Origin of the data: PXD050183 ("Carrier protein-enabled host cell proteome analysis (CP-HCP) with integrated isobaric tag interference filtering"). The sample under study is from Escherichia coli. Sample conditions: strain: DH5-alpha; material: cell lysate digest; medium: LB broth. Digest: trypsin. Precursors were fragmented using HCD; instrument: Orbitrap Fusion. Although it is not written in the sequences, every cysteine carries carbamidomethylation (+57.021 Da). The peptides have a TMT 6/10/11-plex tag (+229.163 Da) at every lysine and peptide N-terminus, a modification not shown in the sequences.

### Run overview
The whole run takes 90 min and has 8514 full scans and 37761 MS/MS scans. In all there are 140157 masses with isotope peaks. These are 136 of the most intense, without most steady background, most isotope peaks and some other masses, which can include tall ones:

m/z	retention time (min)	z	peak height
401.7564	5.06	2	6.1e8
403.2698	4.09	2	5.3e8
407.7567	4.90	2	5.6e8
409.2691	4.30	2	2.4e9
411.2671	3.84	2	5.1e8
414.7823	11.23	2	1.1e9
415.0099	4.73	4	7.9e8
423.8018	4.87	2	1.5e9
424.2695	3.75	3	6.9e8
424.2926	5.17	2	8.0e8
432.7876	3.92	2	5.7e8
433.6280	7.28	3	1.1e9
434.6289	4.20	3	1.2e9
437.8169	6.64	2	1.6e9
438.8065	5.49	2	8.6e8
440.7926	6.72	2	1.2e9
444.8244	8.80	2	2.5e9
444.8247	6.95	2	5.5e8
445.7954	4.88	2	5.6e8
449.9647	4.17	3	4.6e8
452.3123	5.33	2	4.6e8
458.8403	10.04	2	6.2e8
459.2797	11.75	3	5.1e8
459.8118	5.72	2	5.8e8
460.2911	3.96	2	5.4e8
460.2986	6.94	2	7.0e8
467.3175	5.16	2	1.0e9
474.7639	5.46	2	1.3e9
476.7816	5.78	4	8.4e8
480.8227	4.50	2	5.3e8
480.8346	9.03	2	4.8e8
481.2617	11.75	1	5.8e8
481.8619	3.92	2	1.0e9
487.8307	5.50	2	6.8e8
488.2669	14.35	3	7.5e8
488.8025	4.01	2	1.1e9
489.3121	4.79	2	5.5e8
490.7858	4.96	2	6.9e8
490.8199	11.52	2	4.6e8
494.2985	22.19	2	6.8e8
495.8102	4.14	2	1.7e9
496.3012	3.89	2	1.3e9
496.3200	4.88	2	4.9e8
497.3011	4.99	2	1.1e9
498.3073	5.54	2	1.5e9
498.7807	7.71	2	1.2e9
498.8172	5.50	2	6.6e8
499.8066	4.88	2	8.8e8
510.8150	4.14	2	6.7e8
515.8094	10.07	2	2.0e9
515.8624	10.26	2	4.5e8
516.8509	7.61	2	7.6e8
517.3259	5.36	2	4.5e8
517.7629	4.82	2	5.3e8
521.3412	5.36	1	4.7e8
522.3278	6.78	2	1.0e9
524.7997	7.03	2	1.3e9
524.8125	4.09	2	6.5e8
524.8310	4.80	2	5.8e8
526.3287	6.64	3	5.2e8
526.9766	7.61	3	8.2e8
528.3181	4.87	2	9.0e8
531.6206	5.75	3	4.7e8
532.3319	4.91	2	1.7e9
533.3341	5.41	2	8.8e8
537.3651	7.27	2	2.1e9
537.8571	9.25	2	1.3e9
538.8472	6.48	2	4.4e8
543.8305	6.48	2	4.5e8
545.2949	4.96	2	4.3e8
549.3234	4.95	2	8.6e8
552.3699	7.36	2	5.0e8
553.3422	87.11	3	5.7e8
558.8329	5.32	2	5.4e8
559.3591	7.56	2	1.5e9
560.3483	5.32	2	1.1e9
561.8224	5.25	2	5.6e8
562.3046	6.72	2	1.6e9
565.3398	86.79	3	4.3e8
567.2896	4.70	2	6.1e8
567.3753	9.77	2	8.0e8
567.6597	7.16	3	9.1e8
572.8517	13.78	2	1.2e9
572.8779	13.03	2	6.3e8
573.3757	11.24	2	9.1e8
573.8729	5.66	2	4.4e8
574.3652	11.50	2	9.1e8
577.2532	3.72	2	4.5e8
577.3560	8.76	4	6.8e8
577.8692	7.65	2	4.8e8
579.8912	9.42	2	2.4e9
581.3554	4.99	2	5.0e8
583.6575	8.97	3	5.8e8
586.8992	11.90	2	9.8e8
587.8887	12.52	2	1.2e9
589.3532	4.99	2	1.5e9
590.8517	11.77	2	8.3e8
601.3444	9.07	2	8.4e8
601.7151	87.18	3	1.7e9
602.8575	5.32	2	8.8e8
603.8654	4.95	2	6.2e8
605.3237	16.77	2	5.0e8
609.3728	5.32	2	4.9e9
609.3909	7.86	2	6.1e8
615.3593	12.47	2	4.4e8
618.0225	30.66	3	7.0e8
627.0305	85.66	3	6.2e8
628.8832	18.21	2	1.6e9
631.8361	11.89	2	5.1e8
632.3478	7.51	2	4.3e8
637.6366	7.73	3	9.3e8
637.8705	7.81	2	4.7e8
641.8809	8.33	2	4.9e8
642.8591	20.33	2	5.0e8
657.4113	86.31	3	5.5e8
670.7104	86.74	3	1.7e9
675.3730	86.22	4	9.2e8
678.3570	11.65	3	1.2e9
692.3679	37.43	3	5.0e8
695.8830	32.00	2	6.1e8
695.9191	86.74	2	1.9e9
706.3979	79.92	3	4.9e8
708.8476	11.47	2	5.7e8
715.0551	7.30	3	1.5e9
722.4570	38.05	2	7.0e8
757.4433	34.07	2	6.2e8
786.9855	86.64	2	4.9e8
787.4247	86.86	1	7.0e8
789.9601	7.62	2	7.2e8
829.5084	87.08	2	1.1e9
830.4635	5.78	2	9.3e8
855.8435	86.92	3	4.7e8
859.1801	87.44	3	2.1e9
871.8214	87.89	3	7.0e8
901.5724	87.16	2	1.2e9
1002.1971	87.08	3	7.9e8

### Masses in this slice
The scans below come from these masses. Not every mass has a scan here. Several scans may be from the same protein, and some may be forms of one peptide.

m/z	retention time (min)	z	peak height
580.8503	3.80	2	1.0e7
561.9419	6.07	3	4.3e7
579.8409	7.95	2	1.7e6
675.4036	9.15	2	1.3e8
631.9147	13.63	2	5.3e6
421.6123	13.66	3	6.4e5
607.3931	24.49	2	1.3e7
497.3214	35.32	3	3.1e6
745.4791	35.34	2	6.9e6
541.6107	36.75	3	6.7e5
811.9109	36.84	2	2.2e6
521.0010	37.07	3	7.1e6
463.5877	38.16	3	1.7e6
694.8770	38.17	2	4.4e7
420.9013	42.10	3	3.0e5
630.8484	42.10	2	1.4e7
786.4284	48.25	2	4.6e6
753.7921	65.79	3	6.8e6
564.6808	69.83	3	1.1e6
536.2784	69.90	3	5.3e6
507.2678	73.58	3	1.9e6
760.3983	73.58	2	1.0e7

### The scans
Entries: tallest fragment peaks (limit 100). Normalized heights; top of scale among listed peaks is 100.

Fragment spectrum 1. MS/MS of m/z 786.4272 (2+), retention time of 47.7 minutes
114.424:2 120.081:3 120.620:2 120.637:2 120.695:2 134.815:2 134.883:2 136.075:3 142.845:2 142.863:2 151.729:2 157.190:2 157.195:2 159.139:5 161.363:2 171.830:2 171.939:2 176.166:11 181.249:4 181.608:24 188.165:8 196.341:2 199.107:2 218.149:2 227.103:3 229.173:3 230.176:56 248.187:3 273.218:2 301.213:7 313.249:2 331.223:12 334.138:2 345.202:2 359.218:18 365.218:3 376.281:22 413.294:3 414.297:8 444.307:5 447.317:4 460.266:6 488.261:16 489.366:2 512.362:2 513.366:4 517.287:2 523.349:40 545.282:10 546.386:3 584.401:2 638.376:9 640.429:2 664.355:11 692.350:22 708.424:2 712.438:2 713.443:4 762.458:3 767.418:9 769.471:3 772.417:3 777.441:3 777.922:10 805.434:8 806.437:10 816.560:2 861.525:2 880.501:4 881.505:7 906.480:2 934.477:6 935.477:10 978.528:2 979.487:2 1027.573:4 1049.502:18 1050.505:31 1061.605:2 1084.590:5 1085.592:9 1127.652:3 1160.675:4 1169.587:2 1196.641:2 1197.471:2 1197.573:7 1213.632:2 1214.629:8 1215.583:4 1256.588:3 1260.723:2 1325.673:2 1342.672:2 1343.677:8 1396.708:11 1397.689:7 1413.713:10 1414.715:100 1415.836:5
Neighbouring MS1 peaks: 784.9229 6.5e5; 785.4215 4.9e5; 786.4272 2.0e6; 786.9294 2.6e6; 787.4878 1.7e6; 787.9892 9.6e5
Best match: EEGFIEDFK
Confidence: 0.99
Protein: Small ribosomal subunit protein uS8 (rpsH, P0A7W9)
Fragment annotation:
y1 +K	376.281
y2 +F	523.349
y3 +D	638.376
y4 +E	767.418
y5 +I	880.501
y6 +F	1027.573
y7 +G	1084.590
y8 +E	1213.632
b1 +E	359.218
b2 +E	488.261
b3 +G	545.282
b4 +F	692.350
b5 +I	805.434
b6 +E	934.477
b7 +D	1049.502
a1	331.223
a2	460.266
a3	517.287
a4	664.355
a5	777.441
a6	906.480
precursor-NH3^2	777.922
imm(F)	120.081

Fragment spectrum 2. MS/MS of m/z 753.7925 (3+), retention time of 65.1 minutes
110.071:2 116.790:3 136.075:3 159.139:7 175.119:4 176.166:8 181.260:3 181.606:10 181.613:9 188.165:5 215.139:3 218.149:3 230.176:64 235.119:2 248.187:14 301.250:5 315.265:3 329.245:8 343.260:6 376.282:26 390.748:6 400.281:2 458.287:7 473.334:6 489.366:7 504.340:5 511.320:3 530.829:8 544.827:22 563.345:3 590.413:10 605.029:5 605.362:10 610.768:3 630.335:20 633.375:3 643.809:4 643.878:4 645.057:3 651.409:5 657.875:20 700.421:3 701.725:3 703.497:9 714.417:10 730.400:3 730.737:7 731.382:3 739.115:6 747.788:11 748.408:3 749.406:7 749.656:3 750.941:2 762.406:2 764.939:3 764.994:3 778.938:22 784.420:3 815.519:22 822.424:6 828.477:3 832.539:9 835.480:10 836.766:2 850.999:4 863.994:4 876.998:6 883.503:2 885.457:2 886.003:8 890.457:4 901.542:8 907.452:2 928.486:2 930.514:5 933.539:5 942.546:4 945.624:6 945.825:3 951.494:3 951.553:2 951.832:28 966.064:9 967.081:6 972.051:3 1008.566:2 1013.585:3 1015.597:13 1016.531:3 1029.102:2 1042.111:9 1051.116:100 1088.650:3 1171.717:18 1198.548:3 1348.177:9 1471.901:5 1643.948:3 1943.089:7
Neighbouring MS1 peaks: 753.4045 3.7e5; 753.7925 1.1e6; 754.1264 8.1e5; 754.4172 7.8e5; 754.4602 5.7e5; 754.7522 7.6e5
Best match: VEGDTKPELELTLK
Confidence: 0.99
Protein: Small ribosomal subunit protein uS8 (rpsH, P0A7W9)
Fragment annotation:
y1 +K	376.282
y2 +L	489.366
y3 +T	590.413
y4 +L	703.497
y5 +E	832.539
y6 +L	945.624
y8 +PE	1171.717
y9^2 +K	764.994
y10^2 +T	815.519
y12^2 +GD	901.542
y13^2 +E	966.064
b1 +V	329.245
b2 +E	458.287
b4 +GD	630.335
b5 +T	731.382
b6 +K	1088.650
b6^2	544.827
b8^2 +PE	657.875
b9^2 +L	714.417
b10^2 +E	778.938
b11^2 +L	835.480
b12^2 +T	886.003
b13^2 +L	942.546
b12-H2O^2	876.998
b13-H2O^2	933.539
a1	301.250
precursor-H2O^3	747.788

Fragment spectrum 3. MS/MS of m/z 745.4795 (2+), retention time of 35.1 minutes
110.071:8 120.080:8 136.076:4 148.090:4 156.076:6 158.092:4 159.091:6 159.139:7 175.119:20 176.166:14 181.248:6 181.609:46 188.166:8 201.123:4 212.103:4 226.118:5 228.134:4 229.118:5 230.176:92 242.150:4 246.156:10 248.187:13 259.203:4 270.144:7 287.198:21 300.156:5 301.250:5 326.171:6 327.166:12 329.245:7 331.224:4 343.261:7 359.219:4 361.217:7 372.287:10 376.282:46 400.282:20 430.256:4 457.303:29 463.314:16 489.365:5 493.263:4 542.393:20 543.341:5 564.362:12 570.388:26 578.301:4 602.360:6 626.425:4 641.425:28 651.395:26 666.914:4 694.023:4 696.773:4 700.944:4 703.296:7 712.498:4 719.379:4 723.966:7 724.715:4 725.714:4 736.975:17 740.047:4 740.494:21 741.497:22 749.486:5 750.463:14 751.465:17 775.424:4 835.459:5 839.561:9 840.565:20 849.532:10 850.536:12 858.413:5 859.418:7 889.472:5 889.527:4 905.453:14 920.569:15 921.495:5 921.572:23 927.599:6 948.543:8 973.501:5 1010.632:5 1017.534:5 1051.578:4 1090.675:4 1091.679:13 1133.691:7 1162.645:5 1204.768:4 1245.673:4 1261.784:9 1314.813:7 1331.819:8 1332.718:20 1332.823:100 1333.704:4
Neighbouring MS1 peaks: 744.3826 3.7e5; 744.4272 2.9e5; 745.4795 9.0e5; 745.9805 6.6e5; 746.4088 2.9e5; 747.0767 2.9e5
Best match: GLGIAVVSTSK
Confidence: 0.99
Protein: Small ribosomal subunit protein uS8 (rpsH, P0A7W9)
Fragment annotation:
y1 +K	376.282
y2 +S	463.314
y3 +T	564.362
y4 +S	651.395
y5 +V	750.463
y6 +V	849.532
y7 +A	920.569
y9 +GI	1090.675
b1 +G	287.198
b2 +L	400.282
b3 +G	457.303
b4 +I	570.388
b5 +A	641.425
b6 +V	740.494
b7 +V	839.561
a1	259.203
a2	372.287
a4	542.393
a6	712.498
precursor-NH3^2	736.975

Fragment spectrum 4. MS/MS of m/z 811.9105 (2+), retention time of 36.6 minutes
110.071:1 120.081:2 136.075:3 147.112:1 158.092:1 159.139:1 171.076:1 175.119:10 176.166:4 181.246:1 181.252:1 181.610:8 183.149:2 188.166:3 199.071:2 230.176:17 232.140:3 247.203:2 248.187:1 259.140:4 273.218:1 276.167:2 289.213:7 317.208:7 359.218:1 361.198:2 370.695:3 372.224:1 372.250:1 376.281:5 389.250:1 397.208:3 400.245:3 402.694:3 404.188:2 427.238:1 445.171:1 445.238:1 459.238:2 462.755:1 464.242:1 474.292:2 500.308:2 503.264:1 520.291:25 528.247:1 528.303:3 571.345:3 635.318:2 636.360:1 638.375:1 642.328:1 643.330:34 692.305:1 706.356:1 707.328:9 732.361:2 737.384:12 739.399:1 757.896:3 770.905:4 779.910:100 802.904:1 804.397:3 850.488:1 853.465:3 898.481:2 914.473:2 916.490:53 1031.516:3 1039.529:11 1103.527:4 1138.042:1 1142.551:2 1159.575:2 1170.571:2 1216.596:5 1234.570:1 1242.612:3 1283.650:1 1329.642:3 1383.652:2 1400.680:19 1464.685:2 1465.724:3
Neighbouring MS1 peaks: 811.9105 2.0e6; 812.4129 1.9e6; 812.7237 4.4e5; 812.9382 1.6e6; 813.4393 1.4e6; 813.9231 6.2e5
Best match: SM(+15.99)QDPIADMLTR
Confidence: 0.99
Protein: Small ribosomal subunit protein uS8 (rpsH, P0A7W9)
Fragment annotation:
y1 +R	175.119
y2 +T	276.167
y3 +L	389.250
y4 +M	520.291
y5 +D	635.318
y6 +A	706.356
y8 +PI	916.490
y9 +D	1031.516
y10 +Q	1159.575
b2 +SM(+15.99)	464.242
b4 +QD	707.328
b8	1103.527
b9 +M	1234.570
y1-NH3	158.092
y2-NH3	259.140
y3-NH3	372.224
y4-NH3	503.264
y8-H2O	898.481
y10-NH3	1142.551
y11-CH4SO	1242.612
b6-CH4SO	853.465
b8-CH4SO	1039.529
b9-CH4SO	1170.571
b10-CH4SO	1283.650
b10-H2O	1329.642
precursor-CH4SO^2	779.910
precursor-H2O^2	802.904
internal-DPIA	397.208
internal-PIADM	528.247

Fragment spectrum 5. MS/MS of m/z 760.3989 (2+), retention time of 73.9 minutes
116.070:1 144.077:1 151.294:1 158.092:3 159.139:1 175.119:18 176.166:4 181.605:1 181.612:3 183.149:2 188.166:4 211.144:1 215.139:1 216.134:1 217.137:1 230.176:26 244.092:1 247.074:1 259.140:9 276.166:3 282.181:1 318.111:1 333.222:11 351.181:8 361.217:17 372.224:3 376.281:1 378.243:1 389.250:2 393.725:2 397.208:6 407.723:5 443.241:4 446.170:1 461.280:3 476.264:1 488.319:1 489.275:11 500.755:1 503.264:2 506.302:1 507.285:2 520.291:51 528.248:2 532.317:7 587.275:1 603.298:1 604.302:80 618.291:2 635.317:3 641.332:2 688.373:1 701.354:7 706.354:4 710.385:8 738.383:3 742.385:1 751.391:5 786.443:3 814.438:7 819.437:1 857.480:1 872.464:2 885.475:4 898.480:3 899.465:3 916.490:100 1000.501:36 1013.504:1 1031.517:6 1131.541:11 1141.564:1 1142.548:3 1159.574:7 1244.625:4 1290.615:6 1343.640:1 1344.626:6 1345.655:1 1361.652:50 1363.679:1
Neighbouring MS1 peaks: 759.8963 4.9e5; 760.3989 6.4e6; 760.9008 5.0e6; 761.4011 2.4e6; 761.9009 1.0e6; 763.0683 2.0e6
Relative to scan 4, the neutral mass is about 103.02 Da lighter. Shared peaks include scan 4's y2, y3, y4, y5, y6, y8, y9 and y10. Moved by the same mass: scan 4's b2 to 361.217 (b1 here), b4 to 604.302 (b3 here), b8 to 1000.501 (b7 here), b9 to 1131.541 (b8 here).
Best match: MQDPIADMLTR
Confidence: 0.99
Protein: Small ribosomal subunit protein uS8 (rpsH, P0A7W9)
Fragment annotation:
y1 +R	175.119
y2 +T	276.166
y3 +L	389.250
y4 +M	520.291
y5 +D	635.317
y6 +A	706.354
y7 +I	819.437
y8 +P	916.490
y9 +D	1031.517
y10 +Q	1159.574
b1 +M	361.217
b2 +Q	489.275
b3 +D	604.302
b4 +P	701.354
b5 +I	814.438
b6 +A	885.475
b7 +D	1000.501
b8 +M	1131.541
b9 +L	1244.625
b10 +T	1345.655
y1-NH3	158.092
y2-NH3	259.140
y3-NH3	372.224
y4-NH3	503.264
y5-NH3	618.291
y8-H2O	898.480
y8-NH3	899.465
y9-H2O	1013.504
y10-H2O	1141.564
y10-NH3	1142.548
b3-NH3	587.275
a1	333.222
a2	461.280
a5	786.443
a6	857.480
precursor-H2O^2	751.391
internal-PI-CO	183.149
internal-PI	211.144
internal-LT	215.139
internal-QD	244.092
internal-DM	247.074
internal-PIA	282.181
internal-ADM	318.111
internal-DPIA	397.208
internal-PIADM	528.248
internal-PIADML	641.332

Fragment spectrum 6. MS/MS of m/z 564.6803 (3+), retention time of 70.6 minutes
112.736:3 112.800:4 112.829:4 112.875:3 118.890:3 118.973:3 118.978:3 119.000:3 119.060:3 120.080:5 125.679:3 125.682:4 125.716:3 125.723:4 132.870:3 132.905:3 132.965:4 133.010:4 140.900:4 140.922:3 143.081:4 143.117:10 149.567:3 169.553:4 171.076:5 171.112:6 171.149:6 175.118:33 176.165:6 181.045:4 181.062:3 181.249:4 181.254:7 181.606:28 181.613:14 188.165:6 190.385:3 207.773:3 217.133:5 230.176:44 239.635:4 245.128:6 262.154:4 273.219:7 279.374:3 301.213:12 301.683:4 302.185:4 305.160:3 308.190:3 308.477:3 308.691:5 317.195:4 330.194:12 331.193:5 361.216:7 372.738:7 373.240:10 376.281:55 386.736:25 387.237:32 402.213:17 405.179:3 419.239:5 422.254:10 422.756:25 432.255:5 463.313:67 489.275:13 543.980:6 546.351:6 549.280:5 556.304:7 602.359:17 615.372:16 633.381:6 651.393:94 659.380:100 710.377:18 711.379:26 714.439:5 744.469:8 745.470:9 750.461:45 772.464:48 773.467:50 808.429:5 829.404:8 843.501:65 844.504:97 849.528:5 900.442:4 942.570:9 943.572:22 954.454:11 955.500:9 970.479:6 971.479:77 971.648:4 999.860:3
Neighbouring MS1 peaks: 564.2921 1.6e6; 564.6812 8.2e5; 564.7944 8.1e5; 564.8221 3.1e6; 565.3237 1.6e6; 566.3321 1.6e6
Relative to scan 3, this peptide measures about 202.07 Da heavier. Recurring here: that scan's y1, y2, y4, y5 and y6. Moved by the same mass: that scan's b1 to 489.275 (b3 here), b2 to 602.359 (b4 here), b3 to 659.380 (b5 here), b4 to 772.464 (b6 here), b5 to 843.501 (b7 here).
Best match: MAGLGIAVVSTSK
Confidence: 0.99
Protein: Small ribosomal subunit protein uS8 (rpsH, P0A7W9)
Fragment annotation:
y1 +K	376.281
y2 +S	463.313
y4 +ST	651.393
y5 +V	750.461
y6 +V	849.528
b1 +M	361.216
b2 +A	432.255
b3 +G	489.275
b4 +L	602.359
b5 +G	659.380
b6 +I	772.464
b7 +A	843.501
b8 +V	942.570
y3-H2O	546.351
y4-H2O	633.381
y4-H2O^2	317.195
a6	744.469

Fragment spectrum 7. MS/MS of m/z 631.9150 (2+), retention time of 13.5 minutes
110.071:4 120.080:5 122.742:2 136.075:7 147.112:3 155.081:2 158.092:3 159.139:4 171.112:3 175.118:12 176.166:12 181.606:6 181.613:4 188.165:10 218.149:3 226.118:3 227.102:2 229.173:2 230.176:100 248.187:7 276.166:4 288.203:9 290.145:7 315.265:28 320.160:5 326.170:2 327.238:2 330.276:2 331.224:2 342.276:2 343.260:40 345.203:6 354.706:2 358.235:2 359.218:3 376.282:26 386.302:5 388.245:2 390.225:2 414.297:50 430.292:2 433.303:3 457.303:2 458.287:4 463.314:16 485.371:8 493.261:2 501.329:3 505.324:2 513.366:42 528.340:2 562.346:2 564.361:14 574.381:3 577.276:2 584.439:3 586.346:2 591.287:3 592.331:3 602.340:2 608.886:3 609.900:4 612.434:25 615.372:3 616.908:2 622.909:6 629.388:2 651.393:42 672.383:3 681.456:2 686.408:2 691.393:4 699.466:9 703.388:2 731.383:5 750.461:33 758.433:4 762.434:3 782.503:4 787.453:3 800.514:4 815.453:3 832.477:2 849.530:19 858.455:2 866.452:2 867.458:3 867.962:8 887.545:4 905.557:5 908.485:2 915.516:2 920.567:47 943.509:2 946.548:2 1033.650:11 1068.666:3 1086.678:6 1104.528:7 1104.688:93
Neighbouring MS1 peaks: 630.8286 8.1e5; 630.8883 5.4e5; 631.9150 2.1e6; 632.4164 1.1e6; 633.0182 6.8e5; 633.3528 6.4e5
Compared with scan 3, the neutral mass is about 227.13 Da lighter. The peaks in common include that scan's y1, y2, y3, y4, y5, y6 and y7. Shifted by that mass: scan 3's b4 to 343.260 (b1 here), b5 to 414.297 (b2 here), b6 to 513.366 (b3 here), b7 to 612.434 (b4 here).
Best match: IAVVSTSK
Confidence: 0.99
Protein: Small ribosomal subunit protein uS8 (rpsH, P0A7W9)
Fragment annotation:
y1 +K	376.282
y2 +S	463.314
y3 +T	564.361
y4 +S	651.393
y5 +V	750.461
y6 +V	849.530
y7 +A	920.567
b1 +I	343.260
b2 +A	414.297
b3 +V	513.366
b4 +V	612.434
b5 +S	699.466
b6 +T	800.514
b7 +S	887.545
b5-H2O	681.456
b6-H2O	782.503
a1	315.265
a2	386.302
a3	485.371
a4	584.439
precursor-H2O^2	622.909

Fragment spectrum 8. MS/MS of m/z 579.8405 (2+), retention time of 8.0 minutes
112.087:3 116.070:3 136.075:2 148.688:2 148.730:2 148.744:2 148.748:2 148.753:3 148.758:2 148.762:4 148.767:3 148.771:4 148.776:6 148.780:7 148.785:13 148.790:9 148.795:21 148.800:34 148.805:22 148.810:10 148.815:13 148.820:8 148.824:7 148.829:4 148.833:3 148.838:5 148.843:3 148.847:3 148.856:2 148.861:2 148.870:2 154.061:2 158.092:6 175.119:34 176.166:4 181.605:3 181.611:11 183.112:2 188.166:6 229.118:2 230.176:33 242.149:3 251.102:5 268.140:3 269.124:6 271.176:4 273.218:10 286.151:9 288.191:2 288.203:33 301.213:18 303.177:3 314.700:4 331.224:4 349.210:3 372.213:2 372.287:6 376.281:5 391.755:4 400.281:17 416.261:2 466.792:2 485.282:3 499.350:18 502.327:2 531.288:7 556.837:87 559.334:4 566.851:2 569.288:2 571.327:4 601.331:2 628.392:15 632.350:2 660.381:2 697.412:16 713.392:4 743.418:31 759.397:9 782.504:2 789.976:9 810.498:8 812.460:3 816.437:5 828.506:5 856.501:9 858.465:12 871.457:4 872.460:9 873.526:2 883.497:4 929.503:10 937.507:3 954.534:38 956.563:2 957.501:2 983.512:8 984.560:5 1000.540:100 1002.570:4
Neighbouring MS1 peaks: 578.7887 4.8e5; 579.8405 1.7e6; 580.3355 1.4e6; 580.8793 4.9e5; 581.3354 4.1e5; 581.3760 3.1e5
Best match: AVVES(+27.99)IQR
Confidence: 0.90
Protein: Small ribosomal subunit protein uS8 (rpsH, P0A7W9)
Fragment annotation:
y1 +R	175.119
y2 +Q	303.177
y3 +I	416.261
y4 +S(+27.99)	531.288
y6 +VE	759.397
y7 +V	858.465
b1 +A	301.213
b2 +V	400.281
b3 +V	499.350
b4 +E	628.392
b5 +S(+27.99)	743.418
b6 +I	856.501
b7 +Q	984.560
y1-NH3	158.092
y2-NH3	286.151
a2	372.287
a6	828.506
a7	956.563
precursor-NH3^2	571.327
imm(R-NH3)	112.087

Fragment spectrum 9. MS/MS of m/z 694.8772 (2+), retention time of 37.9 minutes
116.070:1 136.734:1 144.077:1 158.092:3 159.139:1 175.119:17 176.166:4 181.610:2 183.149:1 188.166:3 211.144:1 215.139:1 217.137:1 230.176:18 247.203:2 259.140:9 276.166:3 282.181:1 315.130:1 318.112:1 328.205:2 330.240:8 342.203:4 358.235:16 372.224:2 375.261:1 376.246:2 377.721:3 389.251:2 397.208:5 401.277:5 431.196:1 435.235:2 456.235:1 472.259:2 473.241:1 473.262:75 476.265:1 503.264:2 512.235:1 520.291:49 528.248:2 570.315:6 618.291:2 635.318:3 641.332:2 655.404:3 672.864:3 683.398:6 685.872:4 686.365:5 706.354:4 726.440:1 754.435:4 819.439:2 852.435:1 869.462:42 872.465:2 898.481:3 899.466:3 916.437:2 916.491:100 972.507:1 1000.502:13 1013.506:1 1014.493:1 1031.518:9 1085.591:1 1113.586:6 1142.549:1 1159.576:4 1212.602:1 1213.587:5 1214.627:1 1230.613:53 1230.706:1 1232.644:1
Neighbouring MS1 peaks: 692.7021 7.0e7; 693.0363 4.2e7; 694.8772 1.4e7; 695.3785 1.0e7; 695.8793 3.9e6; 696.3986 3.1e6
Against scan 5, this peptide measures about 131.04 Da lighter. Shared peaks include scan 5's y2, y3, y4, y5, y6, y7, y8 and y9. Moved by the same mass: that scan's b5 to 683.398 (b4 here), b6 to 754.435 (b5 here), b7 to 869.462 (b6 here), b8 to 1000.502 (b7 here), b9 to 1113.586 (b8 here).
Best match: QDPIADMLTR
Confidence: 0.99
Protein: Small ribosomal subunit protein uS8 (rpsH, P0A7W9)
Fragment annotation:
y1 +R	175.119
y2 +T	276.166
y3 +L	389.251
y4 +M	520.291
y5 +D	635.318
y6 +A	706.354
y7 +I	819.439
y8 +P	916.491
y9 +D	1031.518
b4	683.398
b5 +A	754.435
b6 +D	869.462
b7 +M	1000.502
b8 +L	1113.586
b9 +T	1214.627
y1-NH3	158.092
y2-NH3	259.140
y3-NH3	372.224
y4-NH3	503.264
y5-NH3	618.291
y8-H2O	898.481
y8-NH3	899.466
y9-H2O	1013.506
y9-NH3	1014.493
b6-NH3	852.435
a7	972.507
a8	1085.591
precursor-H2O^2	685.872
precursor-NH3^2	686.365
internal-PI-CO	183.149
internal-PI	211.144
internal-LT	215.139
internal-PIA	282.181
internal-ADM	318.112
internal-DPIA	397.208
internal-IADM	431.196
internal-PIADM	528.248
internal-PIADML	641.332

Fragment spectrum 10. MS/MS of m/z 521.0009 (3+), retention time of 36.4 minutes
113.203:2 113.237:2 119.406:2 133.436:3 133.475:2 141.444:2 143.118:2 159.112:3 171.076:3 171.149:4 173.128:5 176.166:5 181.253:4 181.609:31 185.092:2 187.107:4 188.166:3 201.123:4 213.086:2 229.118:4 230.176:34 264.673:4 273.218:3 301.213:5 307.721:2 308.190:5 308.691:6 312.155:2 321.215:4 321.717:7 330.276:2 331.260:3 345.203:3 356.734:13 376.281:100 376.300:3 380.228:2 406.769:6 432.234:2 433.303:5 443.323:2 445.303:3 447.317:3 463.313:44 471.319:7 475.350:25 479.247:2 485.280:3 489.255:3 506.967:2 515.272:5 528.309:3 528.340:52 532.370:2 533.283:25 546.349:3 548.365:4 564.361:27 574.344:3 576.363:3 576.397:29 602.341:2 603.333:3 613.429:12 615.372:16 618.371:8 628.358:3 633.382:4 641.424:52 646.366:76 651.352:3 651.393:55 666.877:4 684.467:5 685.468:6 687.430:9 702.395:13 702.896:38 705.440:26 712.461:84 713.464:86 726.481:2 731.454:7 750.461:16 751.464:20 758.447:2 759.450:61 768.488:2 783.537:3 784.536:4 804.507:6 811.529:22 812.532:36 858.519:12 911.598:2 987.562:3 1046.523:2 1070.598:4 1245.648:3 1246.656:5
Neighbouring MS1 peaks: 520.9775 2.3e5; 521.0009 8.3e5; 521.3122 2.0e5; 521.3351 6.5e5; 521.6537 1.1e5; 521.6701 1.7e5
Against scan 3, the neutral mass is about 71.04 Da heavier. The peaks in common include scan 3's y1, y2, y3, y4 and y5. Moved by the same mass: that scan's b2 to 471.319 (b3 here), b3 to 528.340 (b4 here), b4 to 641.424 (b5 here), b5 to 712.461 (b6 here), b6 to 811.529 (b7 here).
Best match: AGLGIAVVSTSK
Confidence: 0.99
Protein: Small ribosomal subunit protein uS8 (rpsH, P0A7W9)
Fragment annotation:
y1 +K	376.281
y2 +S	463.313
y3 +T	564.361
y4 +S	651.393
y5 +V	750.461
b1 +A	301.213
b3 +GL	471.319
b4 +G	528.340
b5 +I	641.424
b6 +A	712.461
b7 +V	811.529
y2-H2O	445.303
y3-H2O	546.349
y4-H2O	633.382
a1	273.218
a3	443.323
a5	613.429
a6	684.467
a7	783.537

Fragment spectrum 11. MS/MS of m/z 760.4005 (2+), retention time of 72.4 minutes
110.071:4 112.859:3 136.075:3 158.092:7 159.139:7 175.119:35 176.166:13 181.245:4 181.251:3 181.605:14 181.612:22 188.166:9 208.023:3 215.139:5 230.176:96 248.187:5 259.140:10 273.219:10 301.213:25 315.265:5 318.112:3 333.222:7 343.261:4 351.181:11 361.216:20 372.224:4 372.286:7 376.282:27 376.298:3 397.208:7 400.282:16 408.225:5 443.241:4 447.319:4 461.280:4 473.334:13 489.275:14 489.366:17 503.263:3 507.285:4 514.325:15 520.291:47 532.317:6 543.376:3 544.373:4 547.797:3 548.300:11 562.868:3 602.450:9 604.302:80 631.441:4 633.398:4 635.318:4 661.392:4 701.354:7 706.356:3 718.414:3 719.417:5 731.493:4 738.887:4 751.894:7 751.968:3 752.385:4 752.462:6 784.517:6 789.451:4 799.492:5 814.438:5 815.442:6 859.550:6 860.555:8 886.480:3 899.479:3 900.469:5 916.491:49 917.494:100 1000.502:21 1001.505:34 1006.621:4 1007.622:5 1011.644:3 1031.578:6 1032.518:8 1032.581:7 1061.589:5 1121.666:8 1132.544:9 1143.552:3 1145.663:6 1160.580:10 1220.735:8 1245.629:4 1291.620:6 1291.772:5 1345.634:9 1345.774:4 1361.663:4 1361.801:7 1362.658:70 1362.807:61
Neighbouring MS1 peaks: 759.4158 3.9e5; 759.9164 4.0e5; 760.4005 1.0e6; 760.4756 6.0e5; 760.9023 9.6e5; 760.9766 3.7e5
The same precursor as scan 5, but 2 min earlier. The peaks in common include that scan's b4, b5, b7, y1, y4, y5, y6 and y8.
Best match: MQDPIADMLTR
Confidence: 0.99
Protein: Small ribosomal subunit protein uS8 (rpsH, P0A7W9)
Fragment annotation:
y1 +R	175.119
y4 +MLT	520.291
y5 +D	635.318
y6 +A	706.356
y8 +PI	916.491
b1 +M	361.216
b2 +Q	489.275
b3 +D	604.302
b4 +P	701.354
b5 +I	814.438
b7 +AD	1000.502
y1-NH3	158.092
y2-NH3	259.140
y3-NH3	372.224
y4-NH3	503.263
y8-NH3	899.479
a1	333.222
a2	461.280
precursor-NH3^2	751.894
internal-ADM	318.112
internal-DPIA	397.208

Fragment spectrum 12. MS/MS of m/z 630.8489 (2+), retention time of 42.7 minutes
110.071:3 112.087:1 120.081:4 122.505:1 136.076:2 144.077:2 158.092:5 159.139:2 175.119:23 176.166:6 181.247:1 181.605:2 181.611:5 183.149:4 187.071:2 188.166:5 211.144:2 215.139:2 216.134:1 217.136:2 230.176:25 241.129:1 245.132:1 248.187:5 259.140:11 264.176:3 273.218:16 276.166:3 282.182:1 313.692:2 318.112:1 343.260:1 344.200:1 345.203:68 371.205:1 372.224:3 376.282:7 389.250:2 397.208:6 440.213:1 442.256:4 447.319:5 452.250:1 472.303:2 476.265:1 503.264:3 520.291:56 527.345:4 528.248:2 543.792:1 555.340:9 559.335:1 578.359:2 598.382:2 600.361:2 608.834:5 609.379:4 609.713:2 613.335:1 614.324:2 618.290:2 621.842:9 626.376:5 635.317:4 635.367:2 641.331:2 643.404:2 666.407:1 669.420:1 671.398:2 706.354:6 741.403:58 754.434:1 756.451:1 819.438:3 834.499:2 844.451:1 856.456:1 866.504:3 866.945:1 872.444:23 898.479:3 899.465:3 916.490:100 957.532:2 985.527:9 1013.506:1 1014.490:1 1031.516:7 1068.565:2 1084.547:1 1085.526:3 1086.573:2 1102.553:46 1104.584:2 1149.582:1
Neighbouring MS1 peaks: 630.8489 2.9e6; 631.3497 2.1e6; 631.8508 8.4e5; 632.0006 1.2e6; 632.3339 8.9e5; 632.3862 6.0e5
Against scan 9, the neutral mass is about 128.06 Da lighter. Recurring here: scan 9's y1, y2, y3, y4, y5, y6, y7 and y8. Shifted by that mass: scan 9's b4 to 555.340 (b3 here), b5 to 626.376 (b4 here), b6 to 741.403 (b5 here), b7 to 872.444 (b6 here), b8 to 985.527 (b7 here).
Best match: DPIADMLTR
Confidence: 0.99
Protein: Small ribosomal subunit protein uS8 (rpsH, P0A7W9)
Fragment annotation:
y1 +R	175.119
y2 +T	276.166
y3 +L	389.250
y4 +M	520.291
y5 +D	635.317
y6 +A	706.354
y7 +I	819.438
y8 +P	916.490
b1 +D	345.203
b2 +P	442.256
b3 +I	555.340
b4 +A	626.376
b5 +D	741.403
b6 +M	872.444
b7 +L	985.527
b8 +T	1086.573
y1-NH3	158.092
y2-NH3	259.140
y3-NH3	372.224
y4-NH3	503.264
y5-NH3	618.290
y8-H2O	898.479
y8-NH3	899.465
b8-H2O	1068.565
a3	527.345
a7	957.532
precursor-H2O^2	621.842
internal-PI-CO	183.149
internal-AD	187.071
internal-PI	211.144
internal-LT	215.139
internal-ML-CO	217.136
internal-ML	245.132
internal-PIA	282.182
internal-ADM	318.112
internal-PIAD	397.208
internal-PIADM	528.248
internal-PIADML	641.331
imm(R-NH3)	112.087

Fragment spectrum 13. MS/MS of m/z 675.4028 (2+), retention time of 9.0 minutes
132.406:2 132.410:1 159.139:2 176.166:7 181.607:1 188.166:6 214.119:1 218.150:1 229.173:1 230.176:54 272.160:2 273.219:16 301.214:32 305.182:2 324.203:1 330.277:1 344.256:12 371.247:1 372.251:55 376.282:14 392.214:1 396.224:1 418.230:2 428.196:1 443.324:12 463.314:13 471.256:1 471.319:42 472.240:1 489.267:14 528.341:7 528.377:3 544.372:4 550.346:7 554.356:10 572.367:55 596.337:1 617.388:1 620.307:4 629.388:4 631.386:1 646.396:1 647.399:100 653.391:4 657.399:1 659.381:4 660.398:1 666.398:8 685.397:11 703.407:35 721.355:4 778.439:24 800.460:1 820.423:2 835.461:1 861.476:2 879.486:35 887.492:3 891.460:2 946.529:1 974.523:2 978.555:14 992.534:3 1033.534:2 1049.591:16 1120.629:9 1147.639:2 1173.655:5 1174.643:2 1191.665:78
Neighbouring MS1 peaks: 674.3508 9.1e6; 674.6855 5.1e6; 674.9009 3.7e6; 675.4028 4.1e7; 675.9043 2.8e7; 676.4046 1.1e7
Best match: AAVTMPSSK
Confidence: 0.99
Protein: Small ribosomal subunit protein uS8 (rpsH, P0A7W9)
Fragment annotation:
y1 +K	376.282
y2 +S	463.314
y3 +S	550.346
y4 +P	647.399
y4^2	324.203
y5 +M	778.439
y6 +T	879.486
y7 +V	978.555
y8 +A	1049.591
b1 +A	301.214
b2 +A	372.251
b3 +V	471.319
b4 +T	572.367
b5 +M	703.407
b6 +P	800.460
b7 +S	887.492
b8 +S	974.523
y4-H2O	629.388
y6-H2O	861.476
b4-H2O	554.356
b5-H2O	685.397
a1	273.219
a2	344.256
a3	443.324
a4	544.372
a8	946.529
precursor-H2O^2	666.398
internal-AVT	272.160

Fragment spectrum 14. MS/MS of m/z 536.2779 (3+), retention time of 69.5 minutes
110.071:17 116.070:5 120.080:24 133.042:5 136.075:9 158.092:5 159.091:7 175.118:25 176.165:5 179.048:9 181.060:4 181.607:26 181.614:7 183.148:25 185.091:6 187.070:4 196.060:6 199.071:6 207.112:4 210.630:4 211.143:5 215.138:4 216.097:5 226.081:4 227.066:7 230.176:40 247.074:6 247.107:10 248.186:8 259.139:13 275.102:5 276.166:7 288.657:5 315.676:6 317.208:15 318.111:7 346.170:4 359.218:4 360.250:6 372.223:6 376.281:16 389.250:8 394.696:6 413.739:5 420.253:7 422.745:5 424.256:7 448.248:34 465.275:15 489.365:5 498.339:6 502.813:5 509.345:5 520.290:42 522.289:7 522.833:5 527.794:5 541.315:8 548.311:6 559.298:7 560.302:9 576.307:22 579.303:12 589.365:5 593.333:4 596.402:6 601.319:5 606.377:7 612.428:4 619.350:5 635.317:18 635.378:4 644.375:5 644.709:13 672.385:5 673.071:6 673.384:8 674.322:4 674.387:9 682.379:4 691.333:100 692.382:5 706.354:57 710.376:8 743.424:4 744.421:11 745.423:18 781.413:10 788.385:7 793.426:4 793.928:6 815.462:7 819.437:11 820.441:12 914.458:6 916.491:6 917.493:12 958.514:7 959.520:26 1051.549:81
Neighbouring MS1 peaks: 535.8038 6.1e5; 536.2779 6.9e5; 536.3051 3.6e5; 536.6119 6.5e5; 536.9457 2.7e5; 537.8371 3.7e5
Against scan 4, the neutral mass is about 15.99 Da lighter. The peaks in common include scan 4's y1, y2, y3, y4, y5, y6 and y8. Shifted by that mass: that scan's b4 to 691.333.
Best match: SMQDPIADMLTR
Confidence: 0.99
Protein: Small ribosomal subunit protein uS8 (rpsH, P0A7W9)
Fragment annotation:
y1 +R	175.118
y2 +T	276.166
y3 +L	389.250
y4 +M	520.290
y5 +D	635.317
y6 +A	706.354
y7 +I	819.437
y8 +P	916.491
b4	691.333
b5 +P	788.385
y1-NH3	158.092
y2-NH3	259.139
y3-NH3	372.223
a3	548.311
internal-ADM	318.111

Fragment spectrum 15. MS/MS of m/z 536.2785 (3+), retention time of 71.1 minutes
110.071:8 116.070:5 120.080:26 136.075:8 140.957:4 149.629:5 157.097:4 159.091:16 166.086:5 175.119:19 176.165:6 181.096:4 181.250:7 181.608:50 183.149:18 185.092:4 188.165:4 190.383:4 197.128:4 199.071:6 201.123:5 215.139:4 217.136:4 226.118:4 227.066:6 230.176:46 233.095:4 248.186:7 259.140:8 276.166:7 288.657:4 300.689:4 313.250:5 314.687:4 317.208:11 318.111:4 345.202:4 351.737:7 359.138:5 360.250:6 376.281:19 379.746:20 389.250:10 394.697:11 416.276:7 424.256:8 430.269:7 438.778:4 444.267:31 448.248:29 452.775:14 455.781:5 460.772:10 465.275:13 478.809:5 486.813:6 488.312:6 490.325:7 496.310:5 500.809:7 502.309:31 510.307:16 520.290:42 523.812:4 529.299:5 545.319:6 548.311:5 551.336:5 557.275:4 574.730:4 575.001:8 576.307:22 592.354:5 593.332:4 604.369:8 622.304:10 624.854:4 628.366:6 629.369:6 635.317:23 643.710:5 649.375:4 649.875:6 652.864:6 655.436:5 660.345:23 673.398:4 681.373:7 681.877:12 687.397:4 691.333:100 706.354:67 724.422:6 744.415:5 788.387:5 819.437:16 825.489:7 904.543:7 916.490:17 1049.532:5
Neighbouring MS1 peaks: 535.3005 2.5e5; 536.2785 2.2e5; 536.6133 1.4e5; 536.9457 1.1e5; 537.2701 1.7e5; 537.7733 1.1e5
The same precursor as scan 14, but 2 min later. Shared peaks include scan 14's y1, y2, y3, y4, y5, y6, y7 and y8.
Best match: SMQDPIADMLTR
Confidence: 0.99
Protein: Small ribosomal subunit protein uS8 (rpsH, P0A7W9)
Fragment annotation:
y1 +R	175.119
y2 +T	276.166
y3 +L	389.250
y4 +M	520.290
y5 +D	635.317
y6 +A	706.354
y7 +I	819.437
y8 +P	916.490
b4	691.333
b5 +P	788.387
y2-NH3	259.140
a3	548.311
internal-ADM	318.111

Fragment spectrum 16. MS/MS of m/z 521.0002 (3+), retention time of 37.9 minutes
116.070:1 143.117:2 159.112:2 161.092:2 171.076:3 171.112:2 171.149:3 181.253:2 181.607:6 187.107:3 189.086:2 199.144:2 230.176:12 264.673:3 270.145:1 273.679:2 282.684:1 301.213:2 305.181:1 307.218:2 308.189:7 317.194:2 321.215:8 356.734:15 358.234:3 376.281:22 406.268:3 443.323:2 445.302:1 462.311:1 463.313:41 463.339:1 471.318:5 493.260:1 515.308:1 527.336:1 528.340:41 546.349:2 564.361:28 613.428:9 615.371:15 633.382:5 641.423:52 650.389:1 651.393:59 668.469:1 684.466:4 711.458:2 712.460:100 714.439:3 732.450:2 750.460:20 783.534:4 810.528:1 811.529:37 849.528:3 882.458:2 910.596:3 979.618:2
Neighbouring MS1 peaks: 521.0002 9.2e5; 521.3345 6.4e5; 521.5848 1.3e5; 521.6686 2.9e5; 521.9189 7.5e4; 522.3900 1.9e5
The same precursor as scan 10, but 2 min later. Recurring here: scan 10's b5, b6, b7, y1, y2, y3, y4 and y5.
Best match: AGLGIAVVSTSK
Confidence: 0.99
Protein: Small ribosomal subunit protein uS8 (rpsH, P0A7W9)
Fragment annotation:
y1 +K	376.281
y2 +S	463.313
y3 +T	564.361
y3^2	282.684
y4 +S	651.393
y5 +V	750.460
y6 +V	849.528
b1 +A	301.213
b2 +G	358.234
b3 +L	471.318
b4 +G	528.340
b5 +I	641.423
b6 +A	712.460
b7 +V	811.529
b8 +V	910.596
y2-H2O	445.302
y3-H2O	546.349
y3-H2O^2	273.679
y4-H2O	633.382
y4-H2O^2	317.194
y5-H2O	732.450
b9-H2O	979.618
a3	443.323
a5	613.428
a6	684.466
a7	783.534

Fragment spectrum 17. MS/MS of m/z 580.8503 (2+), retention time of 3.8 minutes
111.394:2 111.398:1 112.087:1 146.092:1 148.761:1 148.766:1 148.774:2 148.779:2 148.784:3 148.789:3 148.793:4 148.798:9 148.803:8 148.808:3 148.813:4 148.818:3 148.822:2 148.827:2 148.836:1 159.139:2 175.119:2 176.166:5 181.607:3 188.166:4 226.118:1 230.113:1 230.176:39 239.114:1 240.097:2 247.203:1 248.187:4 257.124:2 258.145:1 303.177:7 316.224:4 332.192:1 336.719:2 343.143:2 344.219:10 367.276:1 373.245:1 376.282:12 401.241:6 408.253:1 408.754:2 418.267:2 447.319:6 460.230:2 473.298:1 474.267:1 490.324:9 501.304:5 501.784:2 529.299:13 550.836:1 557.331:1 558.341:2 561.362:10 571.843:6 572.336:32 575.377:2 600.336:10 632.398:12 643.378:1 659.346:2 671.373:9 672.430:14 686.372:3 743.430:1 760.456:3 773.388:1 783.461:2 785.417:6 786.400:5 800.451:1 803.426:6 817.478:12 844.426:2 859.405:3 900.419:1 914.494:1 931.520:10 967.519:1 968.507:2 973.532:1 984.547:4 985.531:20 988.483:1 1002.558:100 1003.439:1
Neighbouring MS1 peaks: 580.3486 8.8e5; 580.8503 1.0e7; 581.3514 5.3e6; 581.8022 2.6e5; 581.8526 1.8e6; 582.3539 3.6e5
Best match: NGQAANK
Confidence: 0.99
Protein: Small ribosomal subunit protein uS8 (rpsH, P0A7W9)
Fragment annotation:
y1 +K	376.282
y2 +N	490.324
y3 +A	561.362
y4 +A	632.398
y5 +Q	760.456
y6 +G	817.478
b1 +N	344.219
b2 +G	401.241
b3 +Q	529.299
b4 +A	600.336
b5 +A	671.373
b6 +N	785.417
y2-NH3	473.298
y5-NH3	743.430
y6-NH3	800.451
a1	316.224
a2	373.245
a3	501.304
a5	643.378
precursor-H2O^2	571.843
precursor-NH3^2	572.336

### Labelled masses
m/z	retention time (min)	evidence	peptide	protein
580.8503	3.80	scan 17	NGQAANK	rpsH
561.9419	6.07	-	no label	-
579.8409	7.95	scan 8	AVVES(+27.99)IQR	rpsH
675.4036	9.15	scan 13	AAVTMPSSK	rpsH
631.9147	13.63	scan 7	IAVVSTSK	rpsH
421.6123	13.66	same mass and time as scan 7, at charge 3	IAVVSTSK	rpsH
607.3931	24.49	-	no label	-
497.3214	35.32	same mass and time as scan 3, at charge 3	GLGIAVVSTSK	rpsH
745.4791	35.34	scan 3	GLGIAVVSTSK	rpsH
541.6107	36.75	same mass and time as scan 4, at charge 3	SM(+15.99)QDPIADMLTR	rpsH
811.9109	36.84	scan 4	SM(+15.99)QDPIADMLTR	rpsH
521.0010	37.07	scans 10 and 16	AGLGIAVVSTSK	rpsH
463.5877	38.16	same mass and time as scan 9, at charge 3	QDPIADMLTR	rpsH
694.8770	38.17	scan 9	QDPIADMLTR	rpsH
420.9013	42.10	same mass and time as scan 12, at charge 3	DPIADMLTR	rpsH
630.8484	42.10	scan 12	DPIADMLTR	rpsH
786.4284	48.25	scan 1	EEGFIEDFK	rpsH
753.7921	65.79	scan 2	VEGDTKPELELTLK	rpsH
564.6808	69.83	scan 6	MAGLGIAVVSTSK	rpsH
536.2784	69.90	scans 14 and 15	SMQDPIADMLTR	rpsH
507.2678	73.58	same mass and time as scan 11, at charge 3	MQDPIADMLTR	rpsH
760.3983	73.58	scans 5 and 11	MQDPIADMLTR	rpsH

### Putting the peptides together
- Scans 1, 2, 3, 4, 5, 6, 7, 8, 9, 10, 11, 12, 13, 14, 15, 16 and 17: 13 peptides of Small ribosomal subunit protein uS8 (rpsH, P0A7W9). These scans cover residues 2-13, 16-31, 42-64, 70-77 and 96-108 of its 130 residues.